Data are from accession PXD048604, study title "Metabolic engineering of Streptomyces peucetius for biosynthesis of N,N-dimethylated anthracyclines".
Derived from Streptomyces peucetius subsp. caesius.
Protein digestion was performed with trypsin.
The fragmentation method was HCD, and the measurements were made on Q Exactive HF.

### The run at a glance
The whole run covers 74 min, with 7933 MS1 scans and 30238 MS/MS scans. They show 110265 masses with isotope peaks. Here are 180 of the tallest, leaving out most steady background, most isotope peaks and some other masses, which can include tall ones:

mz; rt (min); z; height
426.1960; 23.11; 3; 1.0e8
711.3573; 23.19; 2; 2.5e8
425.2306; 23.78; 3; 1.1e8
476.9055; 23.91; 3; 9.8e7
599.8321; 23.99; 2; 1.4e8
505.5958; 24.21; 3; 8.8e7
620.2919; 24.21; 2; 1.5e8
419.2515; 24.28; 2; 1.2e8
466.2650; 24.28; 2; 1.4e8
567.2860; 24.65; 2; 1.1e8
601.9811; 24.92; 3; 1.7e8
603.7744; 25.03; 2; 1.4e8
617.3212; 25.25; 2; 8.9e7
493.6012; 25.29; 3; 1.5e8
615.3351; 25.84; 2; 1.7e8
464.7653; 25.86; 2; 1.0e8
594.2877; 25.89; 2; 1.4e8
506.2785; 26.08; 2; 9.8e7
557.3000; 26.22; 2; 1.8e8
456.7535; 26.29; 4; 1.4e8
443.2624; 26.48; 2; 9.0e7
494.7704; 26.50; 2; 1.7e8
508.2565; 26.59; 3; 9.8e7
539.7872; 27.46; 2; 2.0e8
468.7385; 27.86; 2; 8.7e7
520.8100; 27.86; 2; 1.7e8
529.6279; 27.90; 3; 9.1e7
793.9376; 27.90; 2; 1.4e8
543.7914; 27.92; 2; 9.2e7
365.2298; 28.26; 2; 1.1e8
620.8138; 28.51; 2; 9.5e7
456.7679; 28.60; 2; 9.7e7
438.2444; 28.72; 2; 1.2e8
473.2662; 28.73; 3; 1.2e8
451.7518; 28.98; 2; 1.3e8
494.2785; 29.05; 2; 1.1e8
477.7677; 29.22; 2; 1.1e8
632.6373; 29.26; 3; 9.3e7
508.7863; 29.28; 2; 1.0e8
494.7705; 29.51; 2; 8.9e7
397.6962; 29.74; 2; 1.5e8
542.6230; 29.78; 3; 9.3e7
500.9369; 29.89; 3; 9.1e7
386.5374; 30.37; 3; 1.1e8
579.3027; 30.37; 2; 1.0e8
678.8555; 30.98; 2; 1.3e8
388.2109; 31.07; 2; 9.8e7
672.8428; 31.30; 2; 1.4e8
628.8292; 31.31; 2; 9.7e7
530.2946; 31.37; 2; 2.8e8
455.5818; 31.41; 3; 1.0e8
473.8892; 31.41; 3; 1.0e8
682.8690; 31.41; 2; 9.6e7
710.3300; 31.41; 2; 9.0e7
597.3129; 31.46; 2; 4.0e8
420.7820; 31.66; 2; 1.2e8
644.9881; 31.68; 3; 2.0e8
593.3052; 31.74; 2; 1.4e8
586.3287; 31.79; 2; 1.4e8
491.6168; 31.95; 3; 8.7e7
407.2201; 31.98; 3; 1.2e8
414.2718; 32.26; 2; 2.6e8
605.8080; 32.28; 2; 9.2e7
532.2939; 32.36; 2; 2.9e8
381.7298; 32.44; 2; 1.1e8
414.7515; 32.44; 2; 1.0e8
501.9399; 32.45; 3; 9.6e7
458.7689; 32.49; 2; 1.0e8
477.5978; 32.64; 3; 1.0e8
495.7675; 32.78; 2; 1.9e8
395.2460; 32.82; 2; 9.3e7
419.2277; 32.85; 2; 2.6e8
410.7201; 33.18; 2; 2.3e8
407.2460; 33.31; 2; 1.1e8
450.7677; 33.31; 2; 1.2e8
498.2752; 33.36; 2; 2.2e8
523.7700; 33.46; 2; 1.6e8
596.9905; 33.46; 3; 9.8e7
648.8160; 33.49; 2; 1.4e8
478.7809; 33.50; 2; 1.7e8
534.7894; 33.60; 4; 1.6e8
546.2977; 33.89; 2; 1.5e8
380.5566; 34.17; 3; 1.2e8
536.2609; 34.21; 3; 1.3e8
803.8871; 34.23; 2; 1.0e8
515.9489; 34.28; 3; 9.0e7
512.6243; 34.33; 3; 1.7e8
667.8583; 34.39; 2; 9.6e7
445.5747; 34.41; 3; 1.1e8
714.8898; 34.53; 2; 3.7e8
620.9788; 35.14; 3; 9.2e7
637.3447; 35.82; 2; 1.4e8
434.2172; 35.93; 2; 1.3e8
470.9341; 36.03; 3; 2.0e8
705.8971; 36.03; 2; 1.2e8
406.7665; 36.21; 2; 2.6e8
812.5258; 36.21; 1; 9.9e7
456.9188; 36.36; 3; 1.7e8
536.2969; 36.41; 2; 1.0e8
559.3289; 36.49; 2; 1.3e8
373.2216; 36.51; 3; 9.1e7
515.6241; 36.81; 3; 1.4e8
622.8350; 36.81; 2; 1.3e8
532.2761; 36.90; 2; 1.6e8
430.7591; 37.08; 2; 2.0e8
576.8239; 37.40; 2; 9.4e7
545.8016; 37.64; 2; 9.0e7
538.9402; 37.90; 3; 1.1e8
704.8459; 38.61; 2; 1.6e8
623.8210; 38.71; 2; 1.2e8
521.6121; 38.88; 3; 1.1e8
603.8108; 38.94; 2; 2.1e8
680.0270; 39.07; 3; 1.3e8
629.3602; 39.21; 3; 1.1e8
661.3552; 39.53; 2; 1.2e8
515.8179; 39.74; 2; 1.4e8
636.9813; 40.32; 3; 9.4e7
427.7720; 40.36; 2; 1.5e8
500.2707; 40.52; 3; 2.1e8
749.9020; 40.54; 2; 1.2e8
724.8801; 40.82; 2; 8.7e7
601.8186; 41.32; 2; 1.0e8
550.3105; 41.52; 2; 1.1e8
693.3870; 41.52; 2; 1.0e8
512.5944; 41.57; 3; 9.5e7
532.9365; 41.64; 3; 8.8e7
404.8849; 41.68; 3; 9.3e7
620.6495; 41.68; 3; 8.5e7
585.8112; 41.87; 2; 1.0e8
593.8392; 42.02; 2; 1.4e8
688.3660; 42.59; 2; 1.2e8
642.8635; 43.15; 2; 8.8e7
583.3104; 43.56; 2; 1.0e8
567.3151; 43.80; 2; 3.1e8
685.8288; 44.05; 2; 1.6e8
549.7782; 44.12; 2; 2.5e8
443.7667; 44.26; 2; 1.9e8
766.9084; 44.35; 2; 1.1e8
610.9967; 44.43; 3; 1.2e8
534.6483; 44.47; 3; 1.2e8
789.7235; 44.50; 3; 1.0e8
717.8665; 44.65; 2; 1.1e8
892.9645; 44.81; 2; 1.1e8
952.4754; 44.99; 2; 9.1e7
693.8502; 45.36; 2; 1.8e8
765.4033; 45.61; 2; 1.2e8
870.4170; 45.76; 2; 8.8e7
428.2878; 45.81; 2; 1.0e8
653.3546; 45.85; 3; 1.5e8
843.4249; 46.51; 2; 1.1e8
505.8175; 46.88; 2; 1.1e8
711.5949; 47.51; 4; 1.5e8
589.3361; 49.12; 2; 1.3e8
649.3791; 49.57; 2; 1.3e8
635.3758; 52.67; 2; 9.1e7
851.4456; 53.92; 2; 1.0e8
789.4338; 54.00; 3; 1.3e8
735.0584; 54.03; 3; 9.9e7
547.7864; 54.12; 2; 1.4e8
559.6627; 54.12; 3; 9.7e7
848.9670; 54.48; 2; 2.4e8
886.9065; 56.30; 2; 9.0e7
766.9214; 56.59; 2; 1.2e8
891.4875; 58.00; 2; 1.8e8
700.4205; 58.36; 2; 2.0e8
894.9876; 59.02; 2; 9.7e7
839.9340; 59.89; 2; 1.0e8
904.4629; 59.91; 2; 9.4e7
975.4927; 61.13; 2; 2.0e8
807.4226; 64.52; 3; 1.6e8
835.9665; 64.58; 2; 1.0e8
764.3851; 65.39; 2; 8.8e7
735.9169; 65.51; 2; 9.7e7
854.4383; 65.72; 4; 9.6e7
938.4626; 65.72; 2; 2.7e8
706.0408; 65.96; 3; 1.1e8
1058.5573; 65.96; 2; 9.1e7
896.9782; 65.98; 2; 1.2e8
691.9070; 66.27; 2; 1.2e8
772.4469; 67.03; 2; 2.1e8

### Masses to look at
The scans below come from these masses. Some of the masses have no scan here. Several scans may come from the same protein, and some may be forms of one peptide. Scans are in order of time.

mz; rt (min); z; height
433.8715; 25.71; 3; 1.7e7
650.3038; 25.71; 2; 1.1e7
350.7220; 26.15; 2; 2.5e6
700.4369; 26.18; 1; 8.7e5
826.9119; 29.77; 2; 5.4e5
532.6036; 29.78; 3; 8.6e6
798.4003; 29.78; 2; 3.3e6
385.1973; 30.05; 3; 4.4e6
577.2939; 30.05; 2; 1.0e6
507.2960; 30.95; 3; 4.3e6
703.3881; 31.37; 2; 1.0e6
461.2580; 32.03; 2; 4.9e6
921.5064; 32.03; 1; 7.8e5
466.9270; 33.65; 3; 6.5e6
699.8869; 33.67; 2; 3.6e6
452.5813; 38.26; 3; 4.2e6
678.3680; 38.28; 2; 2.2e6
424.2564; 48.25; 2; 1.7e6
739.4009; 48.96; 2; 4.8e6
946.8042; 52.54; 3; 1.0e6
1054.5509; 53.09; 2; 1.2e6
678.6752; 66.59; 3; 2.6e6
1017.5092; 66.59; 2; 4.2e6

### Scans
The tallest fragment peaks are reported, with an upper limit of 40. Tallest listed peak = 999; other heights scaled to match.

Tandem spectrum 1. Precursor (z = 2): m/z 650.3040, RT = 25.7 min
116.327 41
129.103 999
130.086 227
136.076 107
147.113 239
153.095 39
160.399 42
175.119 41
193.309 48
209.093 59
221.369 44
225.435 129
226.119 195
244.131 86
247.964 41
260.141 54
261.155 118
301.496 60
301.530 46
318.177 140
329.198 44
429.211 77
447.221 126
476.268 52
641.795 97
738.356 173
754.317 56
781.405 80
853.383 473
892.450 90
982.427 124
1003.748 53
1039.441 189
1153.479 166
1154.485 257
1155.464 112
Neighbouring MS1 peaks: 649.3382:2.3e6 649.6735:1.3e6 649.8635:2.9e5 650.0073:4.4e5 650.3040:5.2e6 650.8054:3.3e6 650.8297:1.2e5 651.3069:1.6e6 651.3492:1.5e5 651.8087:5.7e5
Likeliest peptide: VGYRFDDEGNK
How sure: secure
Annotation: y1 +K = 147.113; y2 +N = 261.155; y3 +G = 318.177; y4 +E = 447.221; b6 = 738.356; b7 +D = 853.383; b8 +E = 982.427; b9 +G = 1039.441; b10 +N = 1153.479; y1-17 = 130.086; y2-17 = 244.131; y4-18 = 429.211; a2 = 129.103; precursor-17^2 = 641.795; imm(Y) = 136.076

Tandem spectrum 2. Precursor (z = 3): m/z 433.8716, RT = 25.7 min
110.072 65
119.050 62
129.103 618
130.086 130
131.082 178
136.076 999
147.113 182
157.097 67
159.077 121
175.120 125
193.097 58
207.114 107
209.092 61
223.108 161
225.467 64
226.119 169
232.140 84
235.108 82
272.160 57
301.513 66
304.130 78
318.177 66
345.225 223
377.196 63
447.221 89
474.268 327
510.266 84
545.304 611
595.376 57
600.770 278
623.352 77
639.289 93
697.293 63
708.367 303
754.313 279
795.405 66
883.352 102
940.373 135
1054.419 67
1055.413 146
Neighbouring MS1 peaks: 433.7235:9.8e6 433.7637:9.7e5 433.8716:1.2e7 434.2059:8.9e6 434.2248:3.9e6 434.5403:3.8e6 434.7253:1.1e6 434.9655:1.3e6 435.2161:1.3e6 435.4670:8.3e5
The same neutral mass as scan 1, at another charge and at about the same time. Recurring here: scan 1's y1, y3 and y4.
Likeliest peptide: VGYRFDDEGNK
How sure: secure
Annotation: y1 +K = 147.113; y2^2 +N = 131.082; y3 +G = 318.177; y4 +E = 447.221; y10^2 = 600.770; b2 +VG = 157.097; y1-17 = 130.086; a2 = 129.103; GYR internal = 377.196; imm(Y) = 136.076

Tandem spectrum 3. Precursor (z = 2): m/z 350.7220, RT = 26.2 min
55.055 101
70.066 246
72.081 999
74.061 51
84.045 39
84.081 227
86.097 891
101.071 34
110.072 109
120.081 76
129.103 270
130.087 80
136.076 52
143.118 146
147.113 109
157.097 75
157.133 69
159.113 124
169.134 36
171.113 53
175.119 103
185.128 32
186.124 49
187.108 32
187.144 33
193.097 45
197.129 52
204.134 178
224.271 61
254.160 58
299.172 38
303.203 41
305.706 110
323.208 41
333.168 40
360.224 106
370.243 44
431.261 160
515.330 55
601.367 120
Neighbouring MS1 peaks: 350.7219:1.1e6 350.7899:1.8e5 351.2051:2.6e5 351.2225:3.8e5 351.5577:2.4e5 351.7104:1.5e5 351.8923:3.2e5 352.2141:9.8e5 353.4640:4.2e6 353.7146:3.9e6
Likeliest peptide: VGIAGVGK
How sure: secure
Annotation: y1 +K = 147.113; y2 +G = 204.134; y3 +V = 303.203; y4 +G = 360.224; y5 +A = 431.261; y7 +GI = 601.367; b2 +VG = 157.097; y1-17 = 130.087; y2-18 = 186.124; y2-17 = 187.108; b4-18 = 323.208; a2 = 129.103; GI-28 internal = 143.118; IA-28 internal = 157.133; GI internal = 171.113; IA internal = 185.128; GIAG internal = 299.172; imm(V) = 72.081; imm(K-17) = 84.081; imm(L/I) = 86.097

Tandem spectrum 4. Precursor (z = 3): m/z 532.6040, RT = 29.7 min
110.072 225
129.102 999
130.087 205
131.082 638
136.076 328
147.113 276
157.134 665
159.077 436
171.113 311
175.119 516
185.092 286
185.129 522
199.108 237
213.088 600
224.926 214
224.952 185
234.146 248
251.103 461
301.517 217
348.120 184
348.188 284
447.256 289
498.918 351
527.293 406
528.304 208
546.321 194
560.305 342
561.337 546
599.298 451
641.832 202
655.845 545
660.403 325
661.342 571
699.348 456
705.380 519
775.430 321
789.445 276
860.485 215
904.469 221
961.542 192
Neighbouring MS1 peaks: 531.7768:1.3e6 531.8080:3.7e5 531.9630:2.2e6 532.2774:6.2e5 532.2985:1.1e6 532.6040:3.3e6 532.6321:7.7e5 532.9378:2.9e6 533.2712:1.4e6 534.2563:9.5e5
Likeliest peptide: TPDYSATAKDVVNSK
How sure: secure
Annotation: y1 +K = 147.113; y2 +S = 234.146; y3 +N = 348.188; y4 +V = 447.256; y5 +V = 546.321; y7 +KD = 789.445; y8 +A = 860.485; y9 +T = 961.542; y11^2 +SA = 560.305; y12^2 +Y = 641.832; y13^2 +D = 699.348; y14^3 +P = 498.918; b2 +TP = 199.108; y1-18 = 129.102; y1-17 = 130.087; a2 = 171.113; imm(Y) = 136.076
Probably mixed in: SAEDVTALTR/2 at m/z 531.78, with b2 = 159.077; y1 = 175.119; y5 = 561.337; y6 = 660.403; y7 = 775.430; y8 = 904.469

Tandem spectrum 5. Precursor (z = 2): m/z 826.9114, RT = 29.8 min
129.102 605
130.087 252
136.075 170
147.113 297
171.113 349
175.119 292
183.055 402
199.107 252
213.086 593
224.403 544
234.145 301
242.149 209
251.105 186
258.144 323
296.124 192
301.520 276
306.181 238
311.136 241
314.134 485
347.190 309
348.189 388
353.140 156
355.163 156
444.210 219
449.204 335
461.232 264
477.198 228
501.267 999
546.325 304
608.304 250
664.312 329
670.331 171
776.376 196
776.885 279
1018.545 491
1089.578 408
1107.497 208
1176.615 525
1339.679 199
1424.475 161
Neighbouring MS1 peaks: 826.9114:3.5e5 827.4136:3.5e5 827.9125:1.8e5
Compared with scan 4, the neutral mass is about 57.02 Da heavier. Shared peaks include scan 4's b2, y1, y2, y3 and y5. Shifted by that mass: scan 4's y9 to 1018.545.
Likeliest peptide: TPDYSATAK[+57.0215]DVVNSK
How sure: uncertain
Could also be: TPDYSATAKD[+57.0215]VVNSK (outside chance)
Annotation, taking the likeliest candidate: y1 +K = 147.113; y2 +S = 234.145; y3 +N = 348.189; y5 +VV = 546.325; y9 = 1018.545; y10 +A = 1089.578; y11 +S = 1176.615; y12 +Y = 1339.679; y14^2 +PD = 776.376; b2 +TP = 199.107; b3 +D = 314.134; b4 +Y = 477.198; b10 = 1107.497; y1-18 = 129.102; y1-17 = 130.087; y9-17^2 = 501.267; b3-18 = 296.124; a2 = 171.113; a4 = 449.204; PD internal = 213.086; YS internal = 251.105; imm(Y) = 136.075; y14^2 13C = 776.885

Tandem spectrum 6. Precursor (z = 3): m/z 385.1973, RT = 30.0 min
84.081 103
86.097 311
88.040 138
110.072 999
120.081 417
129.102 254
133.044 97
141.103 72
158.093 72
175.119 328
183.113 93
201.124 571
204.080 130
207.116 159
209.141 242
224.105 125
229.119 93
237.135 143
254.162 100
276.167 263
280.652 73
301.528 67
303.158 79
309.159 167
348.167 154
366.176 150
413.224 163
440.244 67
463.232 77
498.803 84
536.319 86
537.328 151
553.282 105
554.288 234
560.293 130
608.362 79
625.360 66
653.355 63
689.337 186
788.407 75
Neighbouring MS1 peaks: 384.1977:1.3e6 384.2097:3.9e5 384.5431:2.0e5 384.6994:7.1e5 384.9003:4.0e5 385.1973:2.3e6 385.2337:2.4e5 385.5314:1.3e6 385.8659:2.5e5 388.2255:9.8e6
Likeliest peptide: DLHVEFHTR
How sure: secure
Annotation: y1 +R = 175.119; y2 +T = 276.167; y3 +H = 413.224; y3^2 = 207.116; y4 +F = 560.293; y4^2 = 280.652; y5 +E = 689.337; y6 +V = 788.407; y7^2 +H = 463.232; y7^3 = 309.159; b2 +DL = 229.119; b3 +H = 366.176; y1-17 = 158.093; b3-18 = 348.167; a1 = 88.040; a2 = 201.124; HV-28 internal = 209.141; HV internal = 237.135; imm(L/I) = 86.097; imm(H) = 110.072; imm(F) = 120.081

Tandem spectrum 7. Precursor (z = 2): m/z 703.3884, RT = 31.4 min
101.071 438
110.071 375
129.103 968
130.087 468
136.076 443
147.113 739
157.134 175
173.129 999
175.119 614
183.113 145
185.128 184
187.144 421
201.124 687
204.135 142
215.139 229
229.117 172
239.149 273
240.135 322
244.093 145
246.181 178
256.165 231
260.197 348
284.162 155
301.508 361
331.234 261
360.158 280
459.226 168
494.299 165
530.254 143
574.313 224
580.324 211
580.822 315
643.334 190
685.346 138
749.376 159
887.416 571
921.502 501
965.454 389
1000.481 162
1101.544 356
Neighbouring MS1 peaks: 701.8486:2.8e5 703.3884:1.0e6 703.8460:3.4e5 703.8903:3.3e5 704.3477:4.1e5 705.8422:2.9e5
Likeliest peptide: LDQKGQELYAIK
How sure: probable
Annotation: y1 +K = 147.113; y2 +I = 260.197; y3 +A = 331.234; y4 +Y = 494.299; y8 = 921.502; b2 +LD = 229.117; y1-18 = 129.103; y1-17 = 130.087; y10-18^2 = 580.324; y10-17^2 = 580.822; a2 = 201.124; imm(Q) = 101.071; imm(Y) = 136.076

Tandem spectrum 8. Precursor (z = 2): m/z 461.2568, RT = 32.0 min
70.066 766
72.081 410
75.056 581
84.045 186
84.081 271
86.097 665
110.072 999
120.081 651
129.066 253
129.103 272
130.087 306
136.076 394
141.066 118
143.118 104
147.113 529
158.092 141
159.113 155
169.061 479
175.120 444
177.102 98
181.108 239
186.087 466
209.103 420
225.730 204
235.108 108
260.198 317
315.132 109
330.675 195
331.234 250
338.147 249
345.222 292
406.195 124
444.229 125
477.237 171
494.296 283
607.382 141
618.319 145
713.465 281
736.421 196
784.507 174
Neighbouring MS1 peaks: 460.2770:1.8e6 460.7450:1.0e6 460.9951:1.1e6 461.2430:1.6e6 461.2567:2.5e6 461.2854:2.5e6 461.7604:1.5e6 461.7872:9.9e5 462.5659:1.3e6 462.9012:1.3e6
Relative to scan 7, the neutral mass is about 484.26 Da lighter. The peaks in common include scan 7's y1, y2, y3 and y4.
Likeliest peptide: GQELYAIK
How sure: secure
Annotation: y1 +K = 147.113; y2 +I = 260.198; y3 +A = 331.234; y4 +Y = 494.296; y5 +L = 607.382; y6 +E = 736.421; b2 +GQ = 186.087; b3 +E = 315.132; y1-18 = 129.103; y1-17 = 130.087; b2-17 = 169.061; a2 = 158.092; ELY internal = 406.195; ELYA internal = 477.237; imm(E-18) = 84.045; imm(K-17) = 84.081; imm(L/I) = 86.097; imm(Y) = 136.076

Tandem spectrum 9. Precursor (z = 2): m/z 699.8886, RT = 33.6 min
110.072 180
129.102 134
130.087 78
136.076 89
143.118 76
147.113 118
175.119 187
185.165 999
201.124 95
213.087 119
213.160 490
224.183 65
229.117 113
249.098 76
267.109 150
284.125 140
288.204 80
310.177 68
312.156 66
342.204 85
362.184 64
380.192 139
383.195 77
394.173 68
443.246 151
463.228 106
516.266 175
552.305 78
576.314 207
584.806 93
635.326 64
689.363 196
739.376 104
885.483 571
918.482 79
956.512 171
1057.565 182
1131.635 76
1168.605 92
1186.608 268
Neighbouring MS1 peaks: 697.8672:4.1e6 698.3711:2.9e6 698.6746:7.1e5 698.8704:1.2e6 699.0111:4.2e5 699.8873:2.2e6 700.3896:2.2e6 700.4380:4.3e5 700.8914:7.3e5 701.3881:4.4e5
Likeliest peptide: IVETAPVHELYK
How sure: secure
Annotation: y1 +K = 147.113; y2 +Y = 310.177; y4 +EL = 552.305; y5 +H = 689.363; y7 +PV = 885.483; y8 +A = 956.512; y9 +T = 1057.565; y10 +E = 1186.608; b2 +IV = 213.160; b3 +E = 342.204; b4 +T = 443.246; y1-18 = 129.102; y1-17 = 130.087; y10-18 = 1168.605; y10-18^2 = 584.806; a2 = 185.165; VE-28 internal = 201.124; VE internal = 229.117; HE-18 internal = 249.098; HE internal = 267.109; HEL-18 internal = 362.184; HEL internal = 380.192; PVHE internal = 463.228; PVHEL internal = 576.314; PVHELY internal = 739.376; imm(H) = 110.072; imm(Y) = 136.076

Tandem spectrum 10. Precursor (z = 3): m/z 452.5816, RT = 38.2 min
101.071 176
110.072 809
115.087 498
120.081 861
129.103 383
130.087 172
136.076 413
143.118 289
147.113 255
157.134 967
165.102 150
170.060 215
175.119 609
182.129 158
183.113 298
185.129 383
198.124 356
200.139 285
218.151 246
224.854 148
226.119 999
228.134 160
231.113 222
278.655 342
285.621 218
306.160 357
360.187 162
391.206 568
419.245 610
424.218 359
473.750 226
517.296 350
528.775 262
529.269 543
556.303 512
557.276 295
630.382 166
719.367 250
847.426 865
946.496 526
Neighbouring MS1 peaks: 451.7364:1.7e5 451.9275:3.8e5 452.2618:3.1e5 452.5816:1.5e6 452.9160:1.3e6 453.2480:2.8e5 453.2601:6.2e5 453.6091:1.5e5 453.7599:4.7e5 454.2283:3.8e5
Likeliest peptide: LAPQVGAYHLMR
How sure: secure
Annotation: y1 +R = 175.119; y2 +M = 306.160; y3 +L = 419.245; y4 +H = 556.303; y4^2 = 278.655; y5 +Y = 719.367; y5^2 = 360.187; y7 +GA = 847.426; y7^2 = 424.218; y8 +V = 946.496; y8^2 = 473.750; y10^3 +PQ = 391.206; b2 +LA = 185.129; y9-17^2 = 529.269; a2 = 157.134; PQ-28 internal = 198.124; QV-28 internal = 200.139; PQ internal = 226.119; QV internal = 228.134; imm(Q) = 101.071; imm(H) = 110.072; imm(Y) = 136.076

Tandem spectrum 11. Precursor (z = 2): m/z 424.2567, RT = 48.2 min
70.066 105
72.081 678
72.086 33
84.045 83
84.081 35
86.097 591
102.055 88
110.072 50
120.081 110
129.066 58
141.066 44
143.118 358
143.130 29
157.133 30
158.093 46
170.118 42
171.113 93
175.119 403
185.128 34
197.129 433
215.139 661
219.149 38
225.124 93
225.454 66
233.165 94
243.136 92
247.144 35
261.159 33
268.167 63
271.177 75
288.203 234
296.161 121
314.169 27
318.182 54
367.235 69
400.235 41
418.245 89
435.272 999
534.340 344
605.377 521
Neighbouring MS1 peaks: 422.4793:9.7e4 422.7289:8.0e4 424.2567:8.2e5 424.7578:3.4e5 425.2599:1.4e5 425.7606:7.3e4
Likeliest peptide: ELAVFLR
How sure: secure
Annotation: y1 +R = 175.119; y2 +L = 288.203; y3 +F = 435.272; y4 +V = 534.340; y5 +A = 605.377; b2 +EL = 243.136; b3 +A = 314.169; y1-17 = 158.093; y2-17 = 271.177; y3-17 = 418.245; b2-18 = 225.124; b3-18 = 296.161; a1 = 102.055; a2 = 215.139; AV-28 internal = 143.118; LA-28 internal = 157.133; AV internal = 171.113; LA internal = 185.128; VF-28 internal = 219.149; FL-28 internal = 233.165; VF internal = 247.144; FL internal = 261.159; AVF internal = 318.182; imm(V) = 72.081; imm(E-18) = 84.045; imm(L/I) = 86.097; imm(F) = 120.081

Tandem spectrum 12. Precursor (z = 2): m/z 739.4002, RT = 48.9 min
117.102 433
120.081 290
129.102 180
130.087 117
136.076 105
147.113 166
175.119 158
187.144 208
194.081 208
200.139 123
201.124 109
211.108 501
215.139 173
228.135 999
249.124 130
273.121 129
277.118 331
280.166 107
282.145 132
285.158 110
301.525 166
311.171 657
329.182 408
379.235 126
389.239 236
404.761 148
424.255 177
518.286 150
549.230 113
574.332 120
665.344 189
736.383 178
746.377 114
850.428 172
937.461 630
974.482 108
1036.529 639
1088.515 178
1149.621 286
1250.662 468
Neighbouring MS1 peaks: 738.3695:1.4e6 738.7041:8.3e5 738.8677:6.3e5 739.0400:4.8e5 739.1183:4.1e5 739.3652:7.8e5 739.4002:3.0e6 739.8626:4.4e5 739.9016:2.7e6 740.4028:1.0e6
Likeliest peptide: VQTIVSNAFELEK
How sure: secure
Annotation: y1 +K = 147.113; y3 +LE = 389.239; y4 +E = 518.286; y5 +F = 665.344; y6 +A = 736.383; y7 +N = 850.428; y8 +S = 937.461; y9 +V = 1036.529; y10 +I = 1149.621; y11 +T = 1250.662; b2 +VQ = 228.135; b3 +T = 329.182; y1-18 = 129.102; y1-17 = 130.087; b2-17 = 211.108; b3-18 = 311.171; b4-18 = 424.255; a2 = 200.139; TI-28 internal = 187.144; TI internal = 215.139; FE-28 internal = 249.124; SNA internal = 273.121; FE internal = 277.118; imm(F) = 120.081

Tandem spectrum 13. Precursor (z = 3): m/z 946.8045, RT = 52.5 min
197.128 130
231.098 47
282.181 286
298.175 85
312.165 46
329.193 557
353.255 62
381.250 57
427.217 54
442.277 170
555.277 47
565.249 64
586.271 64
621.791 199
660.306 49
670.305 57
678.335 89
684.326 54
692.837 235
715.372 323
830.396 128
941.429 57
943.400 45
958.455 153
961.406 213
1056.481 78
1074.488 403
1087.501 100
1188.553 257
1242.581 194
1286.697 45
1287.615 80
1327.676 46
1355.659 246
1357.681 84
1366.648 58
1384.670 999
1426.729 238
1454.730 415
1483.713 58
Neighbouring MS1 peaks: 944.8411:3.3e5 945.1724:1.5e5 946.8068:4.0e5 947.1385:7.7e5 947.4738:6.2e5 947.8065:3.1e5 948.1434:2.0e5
Likeliest peptide: ADDIC[+57.0215]RTEIPALVPVTEQDGSELPGR
How sure: secure
Annotation: y3 +PGR = 329.193; y4 +L = 442.277; y7 +GSE = 715.372; y8 +D = 830.396; y9 +Q = 958.455; y10 +E = 1087.501; y11 +T = 1188.553; y12 +V = 1287.615; y13 +P = 1384.670; y13^2 = 692.837; b8 = 961.406; b9 +I = 1074.488; b10^2 +P = 586.271; b11 +A = 1242.581; b11^2 = 621.791; b12 +L = 1355.659; b12^2 = 678.335; b13 +V = 1454.730; y3-17 = 312.165; y9-17 = 941.429; y13-18 = 1366.648; y13-17^2 = 684.326; b8-18 = 943.400; b9-18 = 1056.481; a13 = 1426.729; VP internal = 197.128; TE internal = 231.098; IPA internal = 282.181; PVT internal = 298.175; PALV internal = 381.250; PVTE internal = 427.217; PVTEQ internal = 555.277; PVTEQD internal = 670.305

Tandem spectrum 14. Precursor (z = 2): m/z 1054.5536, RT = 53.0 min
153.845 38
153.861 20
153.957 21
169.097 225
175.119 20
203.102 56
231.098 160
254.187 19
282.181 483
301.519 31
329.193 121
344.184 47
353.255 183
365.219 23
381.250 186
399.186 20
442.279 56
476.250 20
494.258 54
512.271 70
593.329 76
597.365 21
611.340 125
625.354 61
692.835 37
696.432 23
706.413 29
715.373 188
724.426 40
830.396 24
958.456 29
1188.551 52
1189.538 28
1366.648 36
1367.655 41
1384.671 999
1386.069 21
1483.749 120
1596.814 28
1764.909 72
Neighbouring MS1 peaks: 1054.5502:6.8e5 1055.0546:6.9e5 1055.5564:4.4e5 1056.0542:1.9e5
Against scan 13, the neutral mass is about 730.30 Da lighter. Shared peaks include scan 13's y3, y4, y7, y8, y9, y11, y13 and y13^2. Moved by the same mass: scan 13's b9 to 344.184 (b3 here), b11 to 512.271 (b5 here), b12 to 625.354 (b6 here), b13 to 724.426 (b7 here).
Likeliest peptide: TEIPALVPVTEQDGSELPGR
How sure: secure
Annotation: y1 +R = 175.119; y3 +PG = 329.193; y4 +L = 442.279; y7 +GSE = 715.373; y8 +D = 830.396; y9 +Q = 958.456; y11 +TE = 1188.551; y13 +PV = 1384.671; y13^2 = 692.835; y14 +V = 1483.749; y15 +L = 1596.814; y17 +PA = 1764.909; b2 +TE = 231.098; b3 +I = 344.184; b5 +PA = 512.271; b6 +L = 625.354; b7 +V = 724.426; y13-18 = 1366.648; y13-17 = 1367.655; b5-18 = 494.258; b7-18 = 706.413; a2 = 203.102; a7 = 696.432; PA internal = 169.097; IPA internal = 282.181; PALV internal = 381.250

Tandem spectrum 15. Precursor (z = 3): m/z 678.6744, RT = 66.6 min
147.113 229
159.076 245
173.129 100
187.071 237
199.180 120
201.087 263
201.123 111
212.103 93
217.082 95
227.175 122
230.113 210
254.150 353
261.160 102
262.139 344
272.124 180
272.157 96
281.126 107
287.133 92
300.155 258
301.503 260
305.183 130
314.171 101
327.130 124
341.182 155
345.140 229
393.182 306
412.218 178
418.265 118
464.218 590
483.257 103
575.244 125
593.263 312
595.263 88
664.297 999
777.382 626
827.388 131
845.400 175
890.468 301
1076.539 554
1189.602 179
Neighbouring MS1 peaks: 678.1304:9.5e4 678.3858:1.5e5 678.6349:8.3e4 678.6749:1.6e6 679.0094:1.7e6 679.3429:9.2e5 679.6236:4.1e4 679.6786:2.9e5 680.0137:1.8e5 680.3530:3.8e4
Likeliest peptide: ASISAADTQIGELIAEAMDK
How sure: secure
Annotation: y1 +K = 147.113; y2 +D = 262.139; y3 +M = 393.182; y4 +A = 464.218; y5 +E = 593.263; y6 +A = 664.297; y7 +I = 777.382; y8 +L = 890.468; y10 +GE = 1076.539; y11 +I = 1189.602; b2 +AS = 159.076; b3 +I = 272.157; b9 = 845.400; y5-18 = 575.244; b3-18 = 254.150; b4-18 = 341.182; b5-18 = 412.218; b6-18 = 483.257; b9-18 = 827.388; SI-28 internal = 173.129; AD internal = 187.071; LI-28 internal = 199.180; AE internal = 201.087; SI internal = 201.123; TQ-18 internal = 212.103; DT internal = 217.082; LI internal = 227.175; TQ internal = 230.113; AEA internal = 272.124; IGE internal = 300.155; IAE internal = 314.171; DTQ-18 internal = 327.130; DTQ internal = 345.140

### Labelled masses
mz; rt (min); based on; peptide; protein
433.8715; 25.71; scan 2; VGYRFDDEGNK; -
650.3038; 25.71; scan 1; VGYRFDDEGNK; -
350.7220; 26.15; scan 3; VGIAGVGK; -
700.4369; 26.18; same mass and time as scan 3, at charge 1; VGIAGVGK; -
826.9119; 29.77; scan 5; TPDYSATAK[+57.0215]DVVNSK (uncertain); -
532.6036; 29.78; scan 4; TPDYSATAKDVVNSK; -
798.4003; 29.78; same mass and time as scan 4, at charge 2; TPDYSATAKDVVNSK; -
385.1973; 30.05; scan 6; DLHVEFHTR; ABC transporter ATP-binding protein (A0ABY6IB22)
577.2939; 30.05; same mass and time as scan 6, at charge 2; DLHVEFHTR; ABC transporter ATP-binding protein (A0ABY6IB22)
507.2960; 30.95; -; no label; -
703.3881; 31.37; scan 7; LDQKGQELYAIK; ABC transporter ATP-binding protein (A0ABY6IB22)
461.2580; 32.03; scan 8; GQELYAIK; ABC transporter ATP-binding protein (A0ABY6IB22)
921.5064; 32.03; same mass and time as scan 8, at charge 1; GQELYAIK; ABC transporter ATP-binding protein (A0ABY6IB22)
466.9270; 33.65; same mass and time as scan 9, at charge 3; IVETAPVHELYK; ABC transporter ATP-binding protein (A0ABY6IB22)
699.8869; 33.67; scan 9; IVETAPVHELYK; ABC transporter ATP-binding protein (A0ABY6IB22)
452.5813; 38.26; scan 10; LAPQVGAYHLMR; ald
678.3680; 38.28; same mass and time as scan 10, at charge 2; LAPQVGAYHLMR; ald
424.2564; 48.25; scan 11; ELAVFLR; -
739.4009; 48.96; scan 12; VQTIVSNAFELEK; ald
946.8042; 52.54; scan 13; ADDIC[+57.0215]RTEIPALVPVTEQDGSELPGR; ABC transporter ATP-binding protein (A0ABY6IB22)
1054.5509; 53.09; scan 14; TEIPALVPVTEQDGSELPGR; ABC transporter ATP-binding protein (A0ABY6IB22)
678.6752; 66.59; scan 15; ASISAADTQIGELIAEAMDK; -
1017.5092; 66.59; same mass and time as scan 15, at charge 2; ASISAADTQIGELIAEAMDK; -

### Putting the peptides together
- Scans 6, 7, 8, 9, 13 and 14: 6 peptides of ABC transporter ATP-binding protein (OGH68_23885, A0ABY6IB22). These scans cover residues 28-36, 253-264, 281-292 and 314-339 of its 352 residues.
- Scans 10 and 12: 2 peptides of Alanine dehydrogenase (ald, A0ABY6IHQ3). These scans cover residues 139-150 and 214-226 of its 370 residues.